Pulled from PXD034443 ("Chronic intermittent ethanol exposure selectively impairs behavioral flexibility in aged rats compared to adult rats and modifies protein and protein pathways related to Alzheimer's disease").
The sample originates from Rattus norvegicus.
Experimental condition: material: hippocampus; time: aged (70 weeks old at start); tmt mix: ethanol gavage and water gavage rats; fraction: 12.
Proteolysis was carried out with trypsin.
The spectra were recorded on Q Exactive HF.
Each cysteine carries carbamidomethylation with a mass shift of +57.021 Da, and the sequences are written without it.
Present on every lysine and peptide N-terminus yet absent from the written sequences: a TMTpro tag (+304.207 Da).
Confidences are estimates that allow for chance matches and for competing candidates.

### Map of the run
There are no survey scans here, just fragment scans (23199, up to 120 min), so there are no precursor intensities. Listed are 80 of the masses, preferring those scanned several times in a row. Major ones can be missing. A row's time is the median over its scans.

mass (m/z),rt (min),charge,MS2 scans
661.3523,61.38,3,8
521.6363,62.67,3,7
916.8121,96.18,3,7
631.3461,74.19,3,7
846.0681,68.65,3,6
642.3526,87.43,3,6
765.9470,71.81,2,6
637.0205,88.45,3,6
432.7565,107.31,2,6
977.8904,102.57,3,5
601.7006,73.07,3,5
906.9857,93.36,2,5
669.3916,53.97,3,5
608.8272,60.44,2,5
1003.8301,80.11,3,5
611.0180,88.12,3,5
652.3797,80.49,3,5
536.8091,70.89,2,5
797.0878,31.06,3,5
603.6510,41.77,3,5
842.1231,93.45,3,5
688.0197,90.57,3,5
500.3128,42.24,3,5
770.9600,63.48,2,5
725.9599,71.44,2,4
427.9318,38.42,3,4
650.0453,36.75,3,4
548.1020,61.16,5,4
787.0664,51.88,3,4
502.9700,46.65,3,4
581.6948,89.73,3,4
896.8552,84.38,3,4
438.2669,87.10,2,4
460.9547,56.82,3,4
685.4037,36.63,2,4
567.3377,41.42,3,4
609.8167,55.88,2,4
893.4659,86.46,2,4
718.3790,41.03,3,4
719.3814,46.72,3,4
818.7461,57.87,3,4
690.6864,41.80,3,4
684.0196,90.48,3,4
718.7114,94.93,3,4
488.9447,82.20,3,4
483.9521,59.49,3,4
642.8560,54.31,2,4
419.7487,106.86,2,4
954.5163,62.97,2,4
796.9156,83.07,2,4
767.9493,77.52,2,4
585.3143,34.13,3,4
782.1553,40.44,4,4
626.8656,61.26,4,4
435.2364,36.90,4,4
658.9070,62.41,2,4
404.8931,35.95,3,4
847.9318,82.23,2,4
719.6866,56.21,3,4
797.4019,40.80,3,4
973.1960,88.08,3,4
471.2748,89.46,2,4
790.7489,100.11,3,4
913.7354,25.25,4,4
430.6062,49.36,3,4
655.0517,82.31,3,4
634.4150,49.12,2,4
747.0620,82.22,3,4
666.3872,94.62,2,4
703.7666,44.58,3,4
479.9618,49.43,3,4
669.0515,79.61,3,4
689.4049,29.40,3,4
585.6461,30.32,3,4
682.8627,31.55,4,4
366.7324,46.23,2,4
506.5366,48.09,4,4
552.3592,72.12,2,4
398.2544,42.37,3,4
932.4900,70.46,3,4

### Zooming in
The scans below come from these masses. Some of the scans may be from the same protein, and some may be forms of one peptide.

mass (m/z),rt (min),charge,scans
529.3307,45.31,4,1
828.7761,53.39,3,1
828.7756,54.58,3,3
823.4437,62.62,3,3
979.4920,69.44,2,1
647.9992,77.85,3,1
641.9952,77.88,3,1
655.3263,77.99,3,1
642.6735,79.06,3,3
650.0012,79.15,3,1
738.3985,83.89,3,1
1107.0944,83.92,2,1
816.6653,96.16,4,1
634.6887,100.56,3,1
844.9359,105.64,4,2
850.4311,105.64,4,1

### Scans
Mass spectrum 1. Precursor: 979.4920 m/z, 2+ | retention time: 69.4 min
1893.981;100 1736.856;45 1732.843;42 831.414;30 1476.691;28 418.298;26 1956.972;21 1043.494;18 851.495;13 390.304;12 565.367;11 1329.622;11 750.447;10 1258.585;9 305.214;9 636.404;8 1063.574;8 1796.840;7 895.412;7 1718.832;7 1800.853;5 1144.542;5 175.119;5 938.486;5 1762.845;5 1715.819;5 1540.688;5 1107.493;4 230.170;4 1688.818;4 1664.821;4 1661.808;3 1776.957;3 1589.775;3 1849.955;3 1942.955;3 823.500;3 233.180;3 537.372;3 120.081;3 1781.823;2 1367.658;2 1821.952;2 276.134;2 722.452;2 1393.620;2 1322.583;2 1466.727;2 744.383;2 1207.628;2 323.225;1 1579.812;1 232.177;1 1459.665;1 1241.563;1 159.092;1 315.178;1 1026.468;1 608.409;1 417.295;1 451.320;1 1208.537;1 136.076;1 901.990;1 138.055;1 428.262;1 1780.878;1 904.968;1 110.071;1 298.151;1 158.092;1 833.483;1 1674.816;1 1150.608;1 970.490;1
Possible identities:
  IFANTPDSGCVLGM(ox)R: near certain
Ions assigned: 175.119 -> y1 | 895.412 -> y8 | 1107.493 -> y10 | 1208.537 -> y11 | 1322.583 -> y12 | 1393.620 -> y13 | 1540.688 -> y14 | 418.298 -> b1 | 565.367 -> b2 | 636.404 -> b3 | 750.447 -> b4 | 851.495 -> b5 | 1063.574 -> b7 | 1150.608 -> b8 | 1207.628 -> b9 | 1367.658 -> b10 | 1466.727 -> b11 | 1579.812 -> b12 | 158.092 -> y1-NH3 | 315.178 -> y3-CH4SO | 428.262 -> y4-CH4SO | 744.383 -> y7-CH4SO | 831.414 -> y8-CH4SO | 1043.494 -> y10-CH4SO | 1144.542 -> y11-CH4SO | 1258.585 -> y12-CH4SO | 1329.622 -> y13-CH4SO | 1476.691 -> y14-CH4SO | 833.483 -> b5-H2O | 390.304 -> a1 | 537.372 -> a2 | 608.409 -> a3 | 722.452 -> a4 | 823.500 -> a5 | 970.490 -> p-H2O²⁺ | 120.081 -> imm F | 305.214 -> cleaved tag

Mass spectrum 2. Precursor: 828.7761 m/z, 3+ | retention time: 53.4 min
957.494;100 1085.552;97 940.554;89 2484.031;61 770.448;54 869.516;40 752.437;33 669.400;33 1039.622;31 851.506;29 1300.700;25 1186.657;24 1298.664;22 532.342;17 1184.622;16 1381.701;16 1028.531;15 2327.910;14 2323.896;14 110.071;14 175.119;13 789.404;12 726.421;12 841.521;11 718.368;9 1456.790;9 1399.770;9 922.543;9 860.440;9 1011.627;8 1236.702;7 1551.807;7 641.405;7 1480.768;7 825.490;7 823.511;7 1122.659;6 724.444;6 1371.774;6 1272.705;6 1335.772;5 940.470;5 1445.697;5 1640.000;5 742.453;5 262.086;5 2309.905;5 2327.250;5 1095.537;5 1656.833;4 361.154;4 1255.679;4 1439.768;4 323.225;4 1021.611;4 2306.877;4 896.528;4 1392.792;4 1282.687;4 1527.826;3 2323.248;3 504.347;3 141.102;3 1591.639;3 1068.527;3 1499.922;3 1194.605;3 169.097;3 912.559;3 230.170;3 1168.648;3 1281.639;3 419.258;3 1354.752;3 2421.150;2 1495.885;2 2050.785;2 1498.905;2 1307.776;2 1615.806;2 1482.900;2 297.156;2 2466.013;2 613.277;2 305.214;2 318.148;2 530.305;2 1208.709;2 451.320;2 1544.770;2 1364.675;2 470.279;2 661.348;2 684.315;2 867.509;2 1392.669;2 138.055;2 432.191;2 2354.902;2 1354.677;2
Possible identities:
  GGLHTVAVM(ox)NVGAPAAGMNAAVR: near certain
Ions assigned: 175.119 -> y1 | 530.305 -> y5 | 661.348 -> y6 | 718.368 -> y7 | 789.404 -> y8 | 860.440 -> y9 | 957.494 -> y10 | 1028.531 -> y11 | 1085.552 -> y12 | 1184.622 -> y13 | 1298.664 -> y14 | 1445.697 -> y15 | 1544.770 -> y16 | 1615.806 -> y17 | 419.258 -> b2 | 532.342 -> b3 | 669.400 -> b4 | 770.448 -> b5 | 869.516 -> b6 | 940.554 -> b7 | 1039.622 -> b8 | 1186.657 -> b9 | 1300.700 -> b10 | 1399.770 -> b11 | 1456.790 -> b12 | 1527.826 -> b13 | 940.470 -> y10-NH3 | 1068.527 -> y12-NH3 | 1281.639 -> y14-NH3 | 1381.701 -> y15-CH4SO | 1480.768 -> y16-CH4SO | 1551.807 -> y17-CH4SO | 752.437 -> b5-H2O | 851.506 -> b6-H2O | 922.543 -> b7-H2O | 1021.611 -> b8-H2O | 1122.659 -> b9-CH4SO | 1168.648 -> b9-H2O | 1236.702 -> b10-CH4SO | 1282.687 -> b10-H2O | 1335.772 -> b11-CH4SO | 1392.792 -> b12-CH4SO | 1439.768 -> b12-NH3 | 504.347 -> a3 | 641.405 -> a4 | 742.453 -> a5 | 841.521 -> a6 | 912.559 -> a7 | 1011.627 -> a8 | 1272.705 -> a10 | 1371.774 -> a11 | 141.102 -> AP-CO internal | 169.097 -> AP internal | 262.086 -> M(ox)N internal | 297.156 -> GAPA internal | 318.148 -> AVM(ox) internal | 361.154 -> VM(ox)N internal | 432.191 -> AVM(ox)N internal | 110.071 -> imm H | 305.214 -> cleaved tag

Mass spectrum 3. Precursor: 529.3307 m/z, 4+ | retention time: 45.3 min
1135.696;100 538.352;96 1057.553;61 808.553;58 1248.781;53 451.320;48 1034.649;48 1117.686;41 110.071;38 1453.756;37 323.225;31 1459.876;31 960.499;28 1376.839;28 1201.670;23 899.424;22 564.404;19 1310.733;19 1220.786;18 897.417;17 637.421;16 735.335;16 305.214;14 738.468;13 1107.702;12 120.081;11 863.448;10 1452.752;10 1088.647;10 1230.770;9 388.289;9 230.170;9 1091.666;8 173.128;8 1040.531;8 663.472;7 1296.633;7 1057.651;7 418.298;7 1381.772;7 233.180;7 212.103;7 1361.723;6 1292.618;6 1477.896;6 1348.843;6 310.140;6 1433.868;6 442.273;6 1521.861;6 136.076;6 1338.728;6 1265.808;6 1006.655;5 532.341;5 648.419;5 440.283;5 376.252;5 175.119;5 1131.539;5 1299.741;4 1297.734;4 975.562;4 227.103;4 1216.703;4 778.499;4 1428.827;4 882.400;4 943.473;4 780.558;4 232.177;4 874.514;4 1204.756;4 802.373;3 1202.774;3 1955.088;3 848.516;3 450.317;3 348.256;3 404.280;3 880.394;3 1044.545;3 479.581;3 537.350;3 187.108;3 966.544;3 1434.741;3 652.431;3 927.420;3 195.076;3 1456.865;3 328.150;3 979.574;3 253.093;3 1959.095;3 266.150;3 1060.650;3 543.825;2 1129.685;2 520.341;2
Possible identities:
  AKPETLQTVSK: near certain
Ions assigned: 451.320 -> y1 | 538.352 -> y2 | 637.421 -> y3 | 738.468 -> y4 | 376.252 -> b1 | 808.553 -> b2 | 1034.649 -> b4 | 1135.696 -> b5 | 1248.781 -> b6 | 1376.839 -> b7 | 1477.896 -> b8 | 520.341 -> y2-H2O | 848.516 -> y5-H2O | 1117.686 -> b5-H2O | 1230.770 -> b6-H2O | 1459.876 -> b8-H2O | 348.256 -> a1 | 780.558 -> a2 | 1006.655 -> a4 | 1107.702 -> a5 | 1220.786 -> a6 | 1348.843 -> a7 | 1057.651 -> p²⁺ | 187.108 -> VS internal | 227.103 -> PE internal | 310.140 -> PET-H2O internal | 328.150 -> PET internal | 305.214 -> cleaved tag

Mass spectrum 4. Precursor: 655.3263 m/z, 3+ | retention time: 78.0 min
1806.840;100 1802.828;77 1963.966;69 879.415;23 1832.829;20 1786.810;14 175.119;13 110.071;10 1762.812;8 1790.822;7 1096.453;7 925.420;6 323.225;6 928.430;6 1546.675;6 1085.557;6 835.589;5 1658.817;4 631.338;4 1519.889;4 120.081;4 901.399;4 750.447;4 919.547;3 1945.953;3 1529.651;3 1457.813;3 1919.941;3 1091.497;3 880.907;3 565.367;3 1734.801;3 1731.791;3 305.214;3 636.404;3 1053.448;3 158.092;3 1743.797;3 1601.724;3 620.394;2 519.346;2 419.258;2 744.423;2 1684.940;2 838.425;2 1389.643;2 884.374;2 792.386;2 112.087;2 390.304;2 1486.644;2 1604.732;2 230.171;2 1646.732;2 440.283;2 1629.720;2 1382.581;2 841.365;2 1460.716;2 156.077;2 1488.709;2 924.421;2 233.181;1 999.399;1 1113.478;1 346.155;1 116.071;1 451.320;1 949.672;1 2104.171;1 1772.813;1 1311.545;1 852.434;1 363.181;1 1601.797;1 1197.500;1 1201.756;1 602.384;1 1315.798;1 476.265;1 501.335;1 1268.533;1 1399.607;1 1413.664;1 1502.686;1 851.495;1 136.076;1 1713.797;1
Compared with scan 1, this peptide measures about 5.99 Da heavier. Recurring here: that scan's b2, b3, b4, b5 and y1. Moved by the same mass: that scan's y10 to 1113.478, y13 to 1399.607, y14 to 1546.675.
Possible identities:
  IFANTPDSGCVLGMR, carrying a sodium ion in place of a proton (+21.982 Da) at an undetermined site: very likely
Ions assigned: 175.119 -> y1 | 363.181 -> y3 | 476.265 -> y4 | 792.386 -> y7 | 879.415 -> y8 | 1113.478 -> y10 | 1399.607 -> y13 | 1546.675 -> y14 | 565.367 -> b2 | 636.404 -> b3 | 750.447 -> b4 | 851.495 -> b5 | 1085.557 -> b7 | 1389.643 -> b10 | 1488.709 -> b11 | 1601.797 -> b12 | 1658.817 -> b13 | 158.092 -> y1-NH3 | 346.155 -> y3-NH3 | 999.399 -> y9-NH3 | 1096.453 -> y10-NH3 | 1197.500 -> y11-NH3 | 1311.545 -> y12-NH3 | 1382.581 -> y13-NH3 | 1529.651 -> y14-NH3 | 1772.813 -> b14-NH3 | 390.304 -> a1 | 1460.716 -> a11 | 1963.966 -> p | 112.087 -> imm R-NH3 | 120.081 -> imm F | 305.214 -> cleaved tag

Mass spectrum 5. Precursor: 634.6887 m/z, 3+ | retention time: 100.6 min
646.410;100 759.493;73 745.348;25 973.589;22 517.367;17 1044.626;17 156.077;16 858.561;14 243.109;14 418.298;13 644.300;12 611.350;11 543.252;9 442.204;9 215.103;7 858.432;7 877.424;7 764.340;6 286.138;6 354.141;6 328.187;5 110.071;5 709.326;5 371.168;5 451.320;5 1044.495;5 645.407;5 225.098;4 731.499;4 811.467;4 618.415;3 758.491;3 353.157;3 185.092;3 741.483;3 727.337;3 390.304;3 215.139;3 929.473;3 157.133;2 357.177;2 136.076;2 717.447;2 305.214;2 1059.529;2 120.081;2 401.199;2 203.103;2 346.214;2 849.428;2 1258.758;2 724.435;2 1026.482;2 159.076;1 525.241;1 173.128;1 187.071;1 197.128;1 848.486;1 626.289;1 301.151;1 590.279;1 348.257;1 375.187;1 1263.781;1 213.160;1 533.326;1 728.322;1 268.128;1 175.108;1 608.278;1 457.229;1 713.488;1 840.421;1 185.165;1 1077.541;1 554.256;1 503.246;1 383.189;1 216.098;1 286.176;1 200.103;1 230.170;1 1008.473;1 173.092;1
Possible identities:
  IVEIVDAITTTAQSH: near certain
Ions assigned: 156.077 -> y1 | 243.109 -> y2 | 371.168 -> y3 | 442.204 -> y4 | 543.252 -> y5 | 644.300 -> y6 | 745.348 -> y7 | 858.432 -> y8 | 929.473 -> y9 | 1044.495 -> y10 | 418.298 -> b1 | 517.367 -> b2 | 646.410 -> b3 | 759.493 -> b4 | 858.561 -> b5 | 973.589 -> b6 | 1044.626 -> b7 | 1258.758 -> b9 | 225.098 -> y2-H2O | 353.157 -> y3-H2O | 354.141 -> y3-NH3 | 525.241 -> y5-H2O | 626.289 -> y6-H2O | 727.337 -> y7-H2O | 728.322 -> y7-NH3 | 840.421 -> y8-H2O | 1026.482 -> y10-H2O | 741.483 -> b4-H2O | 390.304 -> a1 | 618.415 -> a3 | 731.499 -> a4 | 159.076 -> DA-CO internal | 173.092 -> TA internal | 175.108 -> TT-CO internal | 185.092 -> TT-H2O internal | 185.165 -> IV-CO internal | 187.071 -> DA internal | 197.128 -> IT-H2O internal | 200.103 -> AQ internal | 203.103 -> TT internal | 213.160 -> IV internal | 215.103 -> VD internal | 215.139 -> IT internal | 216.098 -> QS internal | 286.138 -> VDA internal | 286.176 -> AIT internal | 301.151 -> TAQ internal | 328.187 -> IVD internal | 375.187 -> TTTA internal | 457.229 -> EIVD internal | 110.071 -> imm H | 305.214 -> cleaved tag

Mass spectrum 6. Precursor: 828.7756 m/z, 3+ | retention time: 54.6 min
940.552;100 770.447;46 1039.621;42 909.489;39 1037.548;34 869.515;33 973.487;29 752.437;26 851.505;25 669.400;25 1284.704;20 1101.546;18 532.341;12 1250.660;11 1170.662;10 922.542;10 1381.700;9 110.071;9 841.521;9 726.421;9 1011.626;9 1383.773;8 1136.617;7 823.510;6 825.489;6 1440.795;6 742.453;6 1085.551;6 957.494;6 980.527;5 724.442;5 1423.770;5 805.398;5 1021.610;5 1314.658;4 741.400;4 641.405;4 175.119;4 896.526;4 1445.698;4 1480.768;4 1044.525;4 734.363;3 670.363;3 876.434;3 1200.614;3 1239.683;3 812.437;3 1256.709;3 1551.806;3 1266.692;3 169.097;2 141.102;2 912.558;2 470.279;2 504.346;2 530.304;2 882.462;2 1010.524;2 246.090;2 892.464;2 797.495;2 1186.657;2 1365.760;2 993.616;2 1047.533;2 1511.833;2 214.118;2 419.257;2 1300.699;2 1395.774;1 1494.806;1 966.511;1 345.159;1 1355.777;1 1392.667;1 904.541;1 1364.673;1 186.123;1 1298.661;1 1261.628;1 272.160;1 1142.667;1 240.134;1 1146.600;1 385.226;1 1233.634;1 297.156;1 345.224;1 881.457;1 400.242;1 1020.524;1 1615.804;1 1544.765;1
The same precursor as scan 2. A modification may sit on another residue here, which would move the fragments between the two sites. Shared peaks include scan 2's b6, b7, b8, y1, y5, y15, y16 and y17.
Possible identities:
  GGLHTVAVMNVGAPAAGM(ox)NAAVR: near certain
Ions assigned: 175.119 -> y1 | 345.224 -> y3 | 530.304 -> y5 | 734.363 -> y7 | 805.398 -> y8 | 876.434 -> y9 | 973.487 -> y10 | 1044.525 -> y11 | 1101.546 -> y12 | 1200.614 -> y13 | 1314.658 -> y14 | 1445.698 -> y15 | 1544.765 -> y16 | 1615.804 -> y17 | 419.257 -> b2 | 532.341 -> b3 | 669.400 -> b4 | 770.447 -> b5 | 869.515 -> b6 | 940.552 -> b7 | 1039.621 -> b8 | 1170.662 -> b9 | 1284.704 -> b10 | 1383.773 -> b11 | 1440.795 -> b12 | 1511.833 -> b13 | 670.363 -> y7-CH4SO | 741.400 -> y8-CH4SO | 812.437 -> y9-CH4SO | 909.489 -> y10-CH4SO | 980.527 -> y11-CH4SO | 1037.548 -> y12-CH4SO | 1136.617 -> y13-CH4SO | 1250.660 -> y14-CH4SO | 1381.700 -> y15-CH4SO | 1480.768 -> y16-CH4SO | 1551.806 -> y17-CH4SO | 752.437 -> b5-H2O | 851.505 -> b6-H2O | 922.542 -> b7-H2O | 1021.610 -> b8-H2O | 1266.692 -> b10-H2O | 1365.760 -> b11-H2O | 1423.770 -> b12-NH3 | 1494.806 -> b13-NH3 | 1146.600 -> b22-H2O²⁺ | 504.346 -> a3 | 641.405 -> a4 | 742.453 -> a5 | 841.521 -> a6 | 912.558 -> a7 | 1011.626 -> a8 | 1142.667 -> a9 | 1256.709 -> a10 | 1355.777 -> a11 | 141.102 -> AP-CO internal | 169.097 -> AP internal | 186.123 -> NV-CO internal | 214.118 -> NV internal | 240.134 -> APA internal | 246.090 -> MN internal | 272.160 -> TVA internal | 297.156 -> GAPA internal | 345.159 -> VMN internal | 110.071 -> imm H

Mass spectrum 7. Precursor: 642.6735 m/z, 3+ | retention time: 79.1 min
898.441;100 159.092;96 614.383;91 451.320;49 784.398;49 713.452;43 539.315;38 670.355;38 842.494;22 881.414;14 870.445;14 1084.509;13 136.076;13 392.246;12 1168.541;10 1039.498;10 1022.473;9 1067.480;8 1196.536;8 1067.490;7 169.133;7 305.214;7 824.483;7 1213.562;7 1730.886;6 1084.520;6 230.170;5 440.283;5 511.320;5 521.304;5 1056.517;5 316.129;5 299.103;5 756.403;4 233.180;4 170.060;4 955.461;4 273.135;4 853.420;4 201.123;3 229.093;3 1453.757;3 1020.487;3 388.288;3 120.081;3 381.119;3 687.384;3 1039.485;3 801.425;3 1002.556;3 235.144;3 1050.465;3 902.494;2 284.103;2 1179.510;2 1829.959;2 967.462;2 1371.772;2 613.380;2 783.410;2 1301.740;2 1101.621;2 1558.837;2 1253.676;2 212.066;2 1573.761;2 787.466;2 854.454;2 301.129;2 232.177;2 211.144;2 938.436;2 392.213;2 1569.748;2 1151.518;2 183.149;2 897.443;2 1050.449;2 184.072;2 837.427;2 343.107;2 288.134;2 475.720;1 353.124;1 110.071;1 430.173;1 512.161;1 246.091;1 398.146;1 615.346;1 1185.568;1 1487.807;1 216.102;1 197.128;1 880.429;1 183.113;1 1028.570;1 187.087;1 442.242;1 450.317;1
Possible identities:
  SFMNNWEVYK: near certain
Ions assigned: 451.320 -> y1 | 614.383 -> y2 | 713.452 -> y3 | 842.494 -> y4 | 1028.570 -> y5 | 392.246 -> b1 | 539.315 -> b2 | 670.355 -> b3 | 784.398 -> b4 | 898.441 -> b5 | 1084.520 -> b6 | 1213.562 -> b7 | 824.483 -> y4-H2O | 521.304 -> b2-H2O | 880.429 -> b5-H2O | 881.414 -> b5-NH3 | 1067.490 -> b6-NH3 | 1196.536 -> b7-NH3 | 511.320 -> a2 | 756.403 -> a4 | 870.445 -> a5 | 1185.568 -> a7 | 229.093 -> NN internal | 246.091 -> MN internal | 273.135 -> NW-CO internal | 288.134 -> WE-CO internal | 301.129 -> NW internal | 316.129 -> WE internal | 430.173 -> NWE internal | 120.081 -> imm F | 136.076 -> imm Y | 159.092 -> imm W | 305.214 -> cleaved tag

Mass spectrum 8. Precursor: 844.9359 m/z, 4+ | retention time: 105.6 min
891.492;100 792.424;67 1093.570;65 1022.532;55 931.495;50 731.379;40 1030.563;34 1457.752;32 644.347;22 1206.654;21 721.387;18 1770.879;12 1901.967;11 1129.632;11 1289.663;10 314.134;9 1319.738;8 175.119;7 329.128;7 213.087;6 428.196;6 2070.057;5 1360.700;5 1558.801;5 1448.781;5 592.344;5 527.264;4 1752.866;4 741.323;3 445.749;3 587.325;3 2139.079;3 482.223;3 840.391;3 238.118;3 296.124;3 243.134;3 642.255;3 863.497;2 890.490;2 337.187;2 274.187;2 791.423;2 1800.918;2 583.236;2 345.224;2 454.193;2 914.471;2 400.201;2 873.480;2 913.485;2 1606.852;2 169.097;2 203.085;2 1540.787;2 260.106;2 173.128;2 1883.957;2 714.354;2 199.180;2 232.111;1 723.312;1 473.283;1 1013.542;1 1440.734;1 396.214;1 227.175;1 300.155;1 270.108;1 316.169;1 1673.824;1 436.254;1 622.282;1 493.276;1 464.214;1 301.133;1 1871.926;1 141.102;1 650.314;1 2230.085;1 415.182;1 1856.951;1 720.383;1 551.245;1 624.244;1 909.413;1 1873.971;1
Possible identities:
  MGVEAVMALLEGTPDTPACVVSLSGNQAVR: near certain
Ions assigned: 175.119 -> y1 | 274.187 -> y2 | 345.224 -> y3 | 473.283 -> y4 | 587.325 -> y5 | 644.347 -> y6 | 731.379 -> y7 | 931.495 -> y9 | 1030.563 -> y10 | 1129.632 -> y11 | 1289.663 -> y12 | 1360.700 -> y13 | 1457.752 -> y14 | 1558.801 -> y15 | 1673.824 -> y16 | 1770.879 -> y17 | 1871.926 -> y18 | 436.254 -> b1 | 493.276 -> b2 | 592.344 -> b3 | 721.387 -> b4 | 792.424 -> b5 | 891.492 -> b6 | 1022.532 -> b7 | 1093.570 -> b8 | 1206.654 -> b9 | 1319.738 -> b10 | 1448.781 -> b11 | 1606.852 -> b13 | 714.354 -> y7-NH3 | 913.485 -> y9-H2O | 914.471 -> y9-NH3 | 1013.542 -> y10-NH3 | 1440.734 -> y14-NH3 | 1540.787 -> y15-H2O | 1752.866 -> y17-H2O | 873.480 -> b6-H2O | 1800.918 -> b15-H2O | 1901.967 -> b16-H2O | 2070.057 -> b18-H2O | 2230.085 -> b19-H2O | 863.497 -> a6 | 141.102 -> PA-CO internal | 169.097 -> PA internal | 199.180 -> LL-CO internal | 203.085 -> MA internal | 213.087 -> PD internal | 227.175 -> LL internal | 232.111 -> CV-CO internal | 243.134 -> LE internal | 260.106 -> CV internal | 296.124 -> TPD-H2O internal | 300.155 -> VEA internal | 314.134 -> TPD internal | 316.169 -> MAL internal | 329.128 -> PAC internal | 415.182 -> TPDT internal | 428.196 -> PACV internal | 482.223 -> PDTPA internal | 527.264 -> PACVV internal | 642.255 -> PDTPAC internal

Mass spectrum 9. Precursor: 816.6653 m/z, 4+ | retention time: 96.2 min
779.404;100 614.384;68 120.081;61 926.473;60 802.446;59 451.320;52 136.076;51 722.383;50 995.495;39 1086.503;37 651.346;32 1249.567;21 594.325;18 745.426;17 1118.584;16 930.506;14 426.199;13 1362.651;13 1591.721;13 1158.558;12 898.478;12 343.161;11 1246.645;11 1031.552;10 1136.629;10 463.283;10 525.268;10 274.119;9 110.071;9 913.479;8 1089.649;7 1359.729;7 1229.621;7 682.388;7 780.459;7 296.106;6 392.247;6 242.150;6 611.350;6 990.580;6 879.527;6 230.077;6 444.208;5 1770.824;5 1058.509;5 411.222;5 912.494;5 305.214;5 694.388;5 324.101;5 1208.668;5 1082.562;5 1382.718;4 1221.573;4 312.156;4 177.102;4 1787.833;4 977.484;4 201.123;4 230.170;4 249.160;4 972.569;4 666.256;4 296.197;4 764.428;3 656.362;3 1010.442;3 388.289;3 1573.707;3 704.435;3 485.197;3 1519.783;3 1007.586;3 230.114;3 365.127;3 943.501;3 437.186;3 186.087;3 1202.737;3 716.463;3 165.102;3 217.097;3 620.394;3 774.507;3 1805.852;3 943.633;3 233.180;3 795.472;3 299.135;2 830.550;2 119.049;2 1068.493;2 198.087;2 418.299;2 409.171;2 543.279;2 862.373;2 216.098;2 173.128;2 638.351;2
Possible identities:
  SAMGAGFCYINDLTVIQSTQGMYK: near certain
Ions assigned: 451.320 -> y1 | 614.384 -> y2 | 745.426 -> y3 | 802.446 -> y4 | 930.506 -> y5 | 1031.552 -> y6 | 1118.584 -> y7 | 1246.645 -> y8 | 1359.729 -> y9 | 392.247 -> b1 | 463.283 -> b2 | 594.325 -> b3 | 651.346 -> b4 | 722.383 -> b5 | 779.404 -> b6 | 926.473 -> b7 | 1086.503 -> b8 | 1249.567 -> b9 | 1362.651 -> b10 | 1591.721 -> b12 | 1805.852 -> b14 | 913.479 -> y5-NH3 | 1229.621 -> y8-NH3 | 1068.493 -> b8-H2O | 1573.707 -> b12-H2O | 1787.833 -> b14-H2O | 694.388 -> a5 | 898.478 -> a7 | 1058.509 -> a8 | 1221.573 -> a9 | 173.128 -> TV-CO internal | 186.087 -> QG internal | 198.087 -> QS-H2O internal | 201.123 -> TV internal | 216.098 -> QS internal | 230.077 -> ND internal | 230.114 -> TQ internal | 242.150 -> IQ internal | 296.106 -> CY-CO internal | 324.101 -> CY internal | 343.161 -> IND internal | 365.127 -> GFC internal | 437.186 -> CYI internal | 444.208 -> NDLT internal | 120.081 -> imm F | 136.076 -> imm Y | 305.214 -> cleaved tag

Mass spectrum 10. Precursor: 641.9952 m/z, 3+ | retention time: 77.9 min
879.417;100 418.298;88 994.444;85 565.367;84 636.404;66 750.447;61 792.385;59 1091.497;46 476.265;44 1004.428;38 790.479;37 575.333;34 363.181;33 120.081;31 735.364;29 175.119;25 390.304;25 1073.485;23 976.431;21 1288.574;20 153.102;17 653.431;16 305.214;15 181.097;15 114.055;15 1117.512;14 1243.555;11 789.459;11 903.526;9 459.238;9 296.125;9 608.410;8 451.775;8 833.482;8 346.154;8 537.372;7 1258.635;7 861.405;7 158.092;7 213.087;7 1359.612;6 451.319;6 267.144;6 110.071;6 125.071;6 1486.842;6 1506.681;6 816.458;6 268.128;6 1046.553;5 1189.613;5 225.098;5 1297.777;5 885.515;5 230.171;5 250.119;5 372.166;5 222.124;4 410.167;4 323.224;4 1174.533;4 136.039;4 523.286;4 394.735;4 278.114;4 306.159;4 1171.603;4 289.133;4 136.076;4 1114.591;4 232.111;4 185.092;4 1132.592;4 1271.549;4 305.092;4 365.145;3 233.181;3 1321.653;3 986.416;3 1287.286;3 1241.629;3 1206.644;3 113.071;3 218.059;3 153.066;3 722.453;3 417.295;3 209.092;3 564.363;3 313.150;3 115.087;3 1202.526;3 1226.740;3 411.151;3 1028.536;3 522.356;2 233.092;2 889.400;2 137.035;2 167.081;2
Compared with scan 1, this peptide measures about 34.01 Da lighter. The peaks in common include that scan's b1, b2, b3, b4 and y1. Moved by the same mass: scan 1's y11 to 1174.533, y12 to 1288.574, y13 to 1359.612, y14 to 1506.681.
Possible identities:
  IFANT(-h2o)PDSGCVLGMR: very likely
Ions assigned: 175.119 -> y1 | 306.159 -> y2 | 363.181 -> y3 | 476.265 -> y4 | 575.333 -> y5 | 735.364 -> y6 | 792.385 -> y7 | 879.417 -> y8 | 994.444 -> y9 | 1091.497 -> y10 | 1174.533 -> y11 | 1288.574 -> y12 | 1359.612 -> y13 | 1506.681 -> y14 | 418.298 -> b1 | 565.367 -> b2 | 636.404 -> b3 | 750.447 -> b4 | 833.482 -> b5 | 1132.592 -> b8 | 1189.613 -> b9 | 158.092 -> y1-NH3 | 289.133 -> y2-NH3 | 346.154 -> y3-NH3 | 459.238 -> y4-NH3 | 861.405 -> y8-H2O | 976.431 -> y9-H2O | 1073.485 -> y10-H2O | 1271.549 -> y12-NH3 | 816.458 -> b5-NH3 | 1028.536 -> b7-NH3 | 1114.591 -> b8-H2O | 1171.603 -> b9-H2O | 390.304 -> a1 | 537.372 -> a2 | 608.410 -> a3 | 722.453 -> a4 | 153.102 -> T(-h2o)P-CO internal | 181.097 -> T(-h2o)P internal | 185.092 -> PD-CO internal | 213.087 -> PD internal | 218.059 -> GC internal | 278.114 -> T(-h2o)PD-H2O internal | 296.125 -> T(-h2o)PD internal | 305.092 -> SGC internal | 410.167 -> NT(-h2o)PD internal | 120.081 -> imm F | 305.214 -> cleaved tag

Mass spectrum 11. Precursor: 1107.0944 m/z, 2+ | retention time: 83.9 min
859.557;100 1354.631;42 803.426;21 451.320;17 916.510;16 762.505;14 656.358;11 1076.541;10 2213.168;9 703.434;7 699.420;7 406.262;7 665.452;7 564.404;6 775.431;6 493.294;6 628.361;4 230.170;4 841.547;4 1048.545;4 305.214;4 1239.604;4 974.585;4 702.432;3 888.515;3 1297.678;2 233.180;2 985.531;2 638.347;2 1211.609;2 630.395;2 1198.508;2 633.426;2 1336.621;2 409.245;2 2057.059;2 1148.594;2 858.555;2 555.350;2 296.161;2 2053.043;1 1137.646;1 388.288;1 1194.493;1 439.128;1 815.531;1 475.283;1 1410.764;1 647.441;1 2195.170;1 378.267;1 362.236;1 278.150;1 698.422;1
Possible identities:
  TSYFLCYDPPTIK: near certain
Ions assigned: 451.320 -> y1 | 564.404 -> y2 | 665.452 -> y3 | 762.505 -> y4 | 859.557 -> y5 | 974.585 -> y6 | 1137.646 -> y7 | 1297.678 -> y8 | 1410.764 -> y9 | 406.262 -> b1 | 493.294 -> b2 | 656.358 -> b3 | 803.426 -> b4 | 916.510 -> b5 | 1076.541 -> b6 | 1239.604 -> b7 | 1354.631 -> b8 | 647.441 -> y3-H2O | 841.547 -> y5-H2O | 475.283 -> b2-H2O | 638.347 -> b3-H2O | 1336.621 -> b8-H2O | 378.267 -> a1 | 628.361 -> a3 | 775.431 -> a4 | 888.515 -> a5 | 1048.545 -> a6 | 1211.609 -> a7 | 2213.168 -> p | 278.150 -> PPT-H2O internal | 296.161 -> PPT internal | 409.245 -> PPTI internal | 439.128 -> CYD internal | 305.214 -> cleaved tag

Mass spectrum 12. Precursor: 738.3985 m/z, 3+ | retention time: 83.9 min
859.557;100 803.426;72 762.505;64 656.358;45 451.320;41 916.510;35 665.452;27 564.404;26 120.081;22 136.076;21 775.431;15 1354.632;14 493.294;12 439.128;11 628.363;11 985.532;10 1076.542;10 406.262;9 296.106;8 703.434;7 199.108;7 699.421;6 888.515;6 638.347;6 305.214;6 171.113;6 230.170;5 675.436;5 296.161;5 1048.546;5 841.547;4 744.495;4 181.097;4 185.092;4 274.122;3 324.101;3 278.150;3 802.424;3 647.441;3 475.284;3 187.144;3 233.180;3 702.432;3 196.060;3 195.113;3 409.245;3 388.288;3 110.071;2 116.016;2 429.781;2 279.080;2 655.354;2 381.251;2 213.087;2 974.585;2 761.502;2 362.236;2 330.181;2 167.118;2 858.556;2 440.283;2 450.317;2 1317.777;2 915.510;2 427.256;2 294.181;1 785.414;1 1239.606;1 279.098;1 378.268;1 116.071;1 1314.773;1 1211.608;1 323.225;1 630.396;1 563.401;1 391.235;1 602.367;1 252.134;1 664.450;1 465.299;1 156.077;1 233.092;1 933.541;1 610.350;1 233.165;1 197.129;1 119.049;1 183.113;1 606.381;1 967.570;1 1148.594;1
Same neutral mass as scan 11, at another charge and at about the same time. Recurring here: that scan's b7, b8, y1, y2, y3, y4, y5 and y6.
Possible identities:
  TSYFLCYDPPTIK: near certain
Ions assigned: 451.320 -> y1 | 564.404 -> y2 | 665.452 -> y3 | 762.505 -> y4 | 859.557 -> y5 | 974.585 -> y6 | 406.262 -> b1 | 493.294 -> b2 | 656.358 -> b3 | 803.426 -> b4 | 916.510 -> b5 | 1076.542 -> b6 | 1239.606 -> b7 | 1354.632 -> b8 | 647.441 -> y3-H2O | 744.495 -> y4-H2O | 841.547 -> y5-H2O | 475.284 -> b2-H2O | 638.347 -> b3-H2O | 785.414 -> b4-H2O | 378.268 -> a1 | 465.299 -> a2 | 628.363 -> a3 | 775.431 -> a4 | 888.515 -> a5 | 1048.546 -> a6 | 1211.608 -> a7 | 167.118 -> PP-CO internal | 171.113 -> PT-CO internal | 181.097 -> PT-H2O internal | 185.092 -> DP-CO internal | 195.113 -> PP internal | 199.108 -> PT internal | 213.087 -> DP internal | 274.122 -> LC internal | 278.150 -> PPT-H2O internal | 279.098 -> YD internal | 296.106 -> CY-CO internal | 296.161 -> PPT internal | 324.101 -> CY internal | 409.245 -> PPTI internal | 439.128 -> CYD internal | 120.081 -> imm F | 136.076 -> imm Y | 305.214 -> cleaved tag

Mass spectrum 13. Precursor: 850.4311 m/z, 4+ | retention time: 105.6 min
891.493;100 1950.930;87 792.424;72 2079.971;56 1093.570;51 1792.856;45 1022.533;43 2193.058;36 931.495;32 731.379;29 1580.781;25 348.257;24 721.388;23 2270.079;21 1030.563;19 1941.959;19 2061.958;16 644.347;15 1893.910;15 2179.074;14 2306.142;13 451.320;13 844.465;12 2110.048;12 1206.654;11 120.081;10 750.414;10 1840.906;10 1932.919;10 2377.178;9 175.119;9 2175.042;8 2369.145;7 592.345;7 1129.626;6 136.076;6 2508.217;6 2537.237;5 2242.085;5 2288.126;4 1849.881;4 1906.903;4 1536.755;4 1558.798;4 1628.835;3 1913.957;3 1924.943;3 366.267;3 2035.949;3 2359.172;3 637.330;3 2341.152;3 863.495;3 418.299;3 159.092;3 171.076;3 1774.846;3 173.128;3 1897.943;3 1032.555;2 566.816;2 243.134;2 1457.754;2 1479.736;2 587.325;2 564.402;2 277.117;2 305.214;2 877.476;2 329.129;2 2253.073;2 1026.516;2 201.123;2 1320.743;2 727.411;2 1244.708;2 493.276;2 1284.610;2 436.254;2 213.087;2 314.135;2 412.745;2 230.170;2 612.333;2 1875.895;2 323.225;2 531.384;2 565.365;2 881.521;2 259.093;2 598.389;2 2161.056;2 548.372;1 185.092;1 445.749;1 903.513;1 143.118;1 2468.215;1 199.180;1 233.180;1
Compared with scan 8, this peptide measures about 21.98 Da heavier. Shared peaks include scan 8's y5, y6, y7, y9, y10, y11, y14 and y15. Moved by the same mass: that scan's y17 to 1792.856, y18 to 1893.910.
Possible identities:
  MGVEAVMALLEGTPDTPACVVSLSGNQAVR, carrying a sodium ion in place of a proton (+21.982 Da) at an undetermined site: very likely
Ions assigned: 175.119 -> y1 | 587.325 -> y5 | 644.347 -> y6 | 731.379 -> y7 | 844.465 -> y8 | 931.495 -> y9 | 1030.563 -> y10 | 1129.626 -> y11 | 1457.754 -> y14 | 1558.798 -> y15 | 1792.856 -> y17 | 1893.910 -> y18 | 1950.930 -> y19 | 2079.971 -> y20 | 2193.058 -> y21 | 2306.142 -> y22 | 2377.178 -> y23 | 2508.217 -> y24 | 436.254 -> b1 | 493.276 -> b2 | 592.345 -> b3 | 721.388 -> b4 | 792.424 -> b5 | 891.493 -> b6 | 1022.533 -> b7 | 1093.570 -> b8 | 1206.654 -> b9 | 1840.906 -> b15 | 1941.959 -> b16 | 2110.048 -> b18 | 2270.079 -> b19 | 2369.145 -> b20 | 2468.215 -> b21 | 1774.846 -> y17-H2O | 1875.895 -> y18-H2O | 1932.919 -> y19-H2O | 2061.958 -> y20-H2O | 2175.042 -> y21-H2O | 2288.126 -> y22-H2O | 2359.172 -> y23-H2O | 2537.237 -> b22-H2O | 863.495 -> a6 | 1913.957 -> a16 | 2242.085 -> a19 | 2341.152 -> a20 | 173.128 -> SL-CO internal | 201.123 -> SL internal | 243.134 -> LE internal | 329.129 -> PAC internal | 305.214 -> cleaved tag

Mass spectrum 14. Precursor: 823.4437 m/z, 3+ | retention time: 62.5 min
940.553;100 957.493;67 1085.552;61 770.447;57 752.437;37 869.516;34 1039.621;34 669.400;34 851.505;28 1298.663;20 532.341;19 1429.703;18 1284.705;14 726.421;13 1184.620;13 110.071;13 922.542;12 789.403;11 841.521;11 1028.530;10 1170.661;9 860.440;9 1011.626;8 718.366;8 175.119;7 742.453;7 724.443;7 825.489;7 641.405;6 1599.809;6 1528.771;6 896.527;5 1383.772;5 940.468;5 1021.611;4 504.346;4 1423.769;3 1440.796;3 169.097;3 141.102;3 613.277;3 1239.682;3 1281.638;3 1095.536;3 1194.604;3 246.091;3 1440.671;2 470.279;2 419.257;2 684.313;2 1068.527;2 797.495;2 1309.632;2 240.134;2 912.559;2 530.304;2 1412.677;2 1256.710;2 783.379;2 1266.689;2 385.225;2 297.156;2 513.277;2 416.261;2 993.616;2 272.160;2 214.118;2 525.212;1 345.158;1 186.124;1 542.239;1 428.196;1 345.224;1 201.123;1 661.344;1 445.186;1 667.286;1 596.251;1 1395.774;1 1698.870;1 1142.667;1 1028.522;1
Against scan 6, this peptide measures about 16.00 Da lighter. The peaks in common include scan 6's b8, b9, b10, b11, b12, y1, y3 and y5. Shifted by that mass: scan 6's y7 to 718.366, y8 to 789.403, y9 to 860.440, y10 to 957.493, y11 to 1028.530.
Possible identities:
  GGLHTVAVMNVGAPAAGMNAAVR: near certain
Ions assigned: 175.119 -> y1 | 345.224 -> y3 | 416.261 -> y4 | 530.304 -> y5 | 661.344 -> y6 | 718.366 -> y7 | 789.403 -> y8 | 860.440 -> y9 | 957.493 -> y10 | 1028.530 -> y11 | 1085.552 -> y12 | 1184.620 -> y13 | 1298.663 -> y14 | 1429.703 -> y15 | 1528.771 -> y16 | 1599.809 -> y17 | 1698.870 -> y18 | 419.257 -> b2 | 532.341 -> b3 | 669.400 -> b4 | 770.447 -> b5 | 869.516 -> b6 | 940.553 -> b7 | 1039.621 -> b8 | 1170.661 -> b9 | 1284.705 -> b10 | 1383.772 -> b11 | 1440.796 -> b12 | 513.277 -> y5-NH3 | 940.468 -> y10-NH3 | 1068.527 -> y12-NH3 | 1281.638 -> y14-NH3 | 1412.677 -> y15-NH3 | 752.437 -> b5-H2O | 851.505 -> b6-H2O | 922.542 -> b7-H2O | 1021.611 -> b8-H2O | 1266.689 -> b10-H2O | 1423.769 -> b12-NH3 | 504.346 -> a3 | 641.405 -> a4 | 742.453 -> a5 | 841.521 -> a6 | 912.559 -> a7 | 1011.626 -> a8 | 1142.667 -> a9 | 1256.710 -> a10 | 141.102 -> AP-CO internal | 169.097 -> AP internal | 186.124 -> NV-CO internal | 201.123 -> TV internal | 214.118 -> NV internal | 240.134 -> APA internal | 246.091 -> MN internal | 272.160 -> TVA internal | 297.156 -> GAPA internal | 345.158 -> VMN internal | 428.196 -> PAAGM internal | 542.239 -> PAAGMN internal | 110.071 -> imm H

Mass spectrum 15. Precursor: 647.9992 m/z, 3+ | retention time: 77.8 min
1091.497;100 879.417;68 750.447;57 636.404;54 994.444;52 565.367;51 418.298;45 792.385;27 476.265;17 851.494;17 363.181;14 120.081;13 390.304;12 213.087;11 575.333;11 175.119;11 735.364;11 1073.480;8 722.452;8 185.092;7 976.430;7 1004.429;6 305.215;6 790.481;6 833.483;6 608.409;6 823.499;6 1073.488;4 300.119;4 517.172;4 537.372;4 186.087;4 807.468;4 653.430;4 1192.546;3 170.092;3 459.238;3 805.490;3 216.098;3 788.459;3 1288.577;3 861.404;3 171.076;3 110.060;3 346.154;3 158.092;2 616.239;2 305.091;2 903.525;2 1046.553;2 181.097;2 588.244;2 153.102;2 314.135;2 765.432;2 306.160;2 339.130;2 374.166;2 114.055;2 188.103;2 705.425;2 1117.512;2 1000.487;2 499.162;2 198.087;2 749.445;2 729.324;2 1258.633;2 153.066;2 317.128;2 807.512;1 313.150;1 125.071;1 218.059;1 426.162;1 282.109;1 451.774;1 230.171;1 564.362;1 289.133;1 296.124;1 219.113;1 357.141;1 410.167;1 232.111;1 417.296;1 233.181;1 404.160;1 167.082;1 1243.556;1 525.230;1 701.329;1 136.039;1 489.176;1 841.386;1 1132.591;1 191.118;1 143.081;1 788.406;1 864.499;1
Relative to scan 1, the neutral mass is about 15.99 Da lighter. Shared peaks include scan 1's b1, b2, b3, b4, b5 and y1. Shifted by that mass: that scan's y8 to 879.417, y10 to 1091.497, y11 to 1192.546.
Possible identities:
  IFANTPDSGCVLGMR: near certain
Ions assigned: 175.119 -> y1 | 306.160 -> y2 | 363.181 -> y3 | 476.265 -> y4 | 575.333 -> y5 | 735.364 -> y6 | 792.385 -> y7 | 879.417 -> y8 | 994.444 -> y9 | 1091.497 -> y10 | 1192.546 -> y11 | 418.298 -> b1 | 565.367 -> b2 | 636.404 -> b3 | 750.447 -> b4 | 851.494 -> b5 | 158.092 -> y1-NH3 | 289.133 -> y2-NH3 | 346.154 -> y3-NH3 | 459.238 -> y4-NH3 | 861.404 -> y8-H2O | 976.430 -> y9-H2O | 1073.488 -> y10-H2O | 1288.577 -> y12-H2O | 833.483 -> b5-H2O | 1046.553 -> b7-NH3 | 1132.591 -> b8-H2O | 390.304 -> a1 | 537.372 -> a2 | 608.409 -> a3 | 722.452 -> a4 | 823.499 -> a5 | 185.092 -> PD-CO internal | 186.087 -> AN internal | 188.103 -> NT-CO internal | 191.118 -> FA-CO internal | 198.087 -> NT-H2O internal | 213.087 -> PD internal | 216.098 -> NT internal | 218.059 -> GC internal | 219.113 -> FA internal | 282.109 -> PDS-H2O internal | 296.124 -> TPD-H2O internal | 300.119 -> PDS internal | 305.091 -> SGC internal | 313.150 -> NTP internal | 314.135 -> TPD internal | 317.128 -> GCV internal | 357.141 -> PDSG internal | 404.160 -> SGCV internal | 517.172 -> PDSGC internal | 616.239 -> PDSGCV internal | 120.081 -> imm F | 305.215 -> cleaved tag

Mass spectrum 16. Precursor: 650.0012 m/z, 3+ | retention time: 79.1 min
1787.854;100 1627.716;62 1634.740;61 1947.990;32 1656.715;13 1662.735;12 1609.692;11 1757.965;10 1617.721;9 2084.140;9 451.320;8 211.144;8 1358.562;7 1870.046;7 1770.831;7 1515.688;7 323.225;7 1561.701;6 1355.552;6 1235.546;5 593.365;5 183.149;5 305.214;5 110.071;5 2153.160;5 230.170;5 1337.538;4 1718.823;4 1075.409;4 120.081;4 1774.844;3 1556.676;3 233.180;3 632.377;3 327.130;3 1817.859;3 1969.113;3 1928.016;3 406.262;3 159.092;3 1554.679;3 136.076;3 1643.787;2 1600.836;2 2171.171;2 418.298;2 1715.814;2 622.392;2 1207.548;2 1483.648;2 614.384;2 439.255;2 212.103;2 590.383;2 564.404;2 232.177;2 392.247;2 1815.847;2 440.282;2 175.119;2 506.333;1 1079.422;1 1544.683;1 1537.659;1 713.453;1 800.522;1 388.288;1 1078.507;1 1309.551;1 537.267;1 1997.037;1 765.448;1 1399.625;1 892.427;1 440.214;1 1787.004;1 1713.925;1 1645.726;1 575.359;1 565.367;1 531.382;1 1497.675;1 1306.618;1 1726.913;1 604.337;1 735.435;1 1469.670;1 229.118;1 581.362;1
Possible identities: no peptide assigned

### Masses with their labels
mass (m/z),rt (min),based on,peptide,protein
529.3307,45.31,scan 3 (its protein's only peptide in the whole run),AKPETLQTVSK,Entrep2 (rests on one peptide)
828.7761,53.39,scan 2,GGLHTVAVM(ox)NVGAPAAGMNAAVR,Pfkm
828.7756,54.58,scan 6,GGLHTVAVMNVGAPAAGM(ox)NAAVR,Pfkm
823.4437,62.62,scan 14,GGLHTVAVMNVGAPAAGMNAAVR,Pfkm
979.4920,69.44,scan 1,IFANTPDSGCVLGM(ox)R,Pfkm
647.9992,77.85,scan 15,IFANTPDSGCVLGMR,Pfkm
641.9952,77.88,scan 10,IFANT(-h2o)PDSGCVLGMR,Pfkm
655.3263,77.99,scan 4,"IFANTPDSGCVLGMR plus a sodium ion in place of a proton (+21.982 Da), site not determined",Pfkm
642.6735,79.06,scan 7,SFMNNWEVYK,Pfkm
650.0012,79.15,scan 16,no label,-
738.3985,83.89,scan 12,TSYFLCYDPPTIK,Pgm2l1
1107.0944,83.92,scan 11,TSYFLCYDPPTIK,Pgm2l1
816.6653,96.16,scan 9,SAMGAGFCYINDLTVIQSTQGMYK,Pgm2l1
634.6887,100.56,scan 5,IVEIVDAITTTAQSH,Pfkm
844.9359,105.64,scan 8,MGVEAVMALLEGTPDTPACVVSLSGNQAVR,Pfkm
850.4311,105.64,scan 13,"MGVEAVMALLEGTPDTPACVVSLSGNQAVR and a sodium ion in place of a proton (+21.982 Da), position not fixed by the fragments",Pfkm

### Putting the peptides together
- Scans 1, 2, 4, 5, 6, 7, 8, 10, 13, 14 and 15: 5 peptides of ATP-dependent 6-phosphofructokinase (Pfkm, A0A0G2KBC7). These scans cover residues 256-270, 387-416, 448-457, 469-491 and 771-785 of its 851 residues.
- Scans 9, 11 and 12: 2 peptides of RCG40012, isoform CRA_a (Pgm2l1, A6I6M0). These scans cover residues 74-97 and 488-500 of its 621 residues.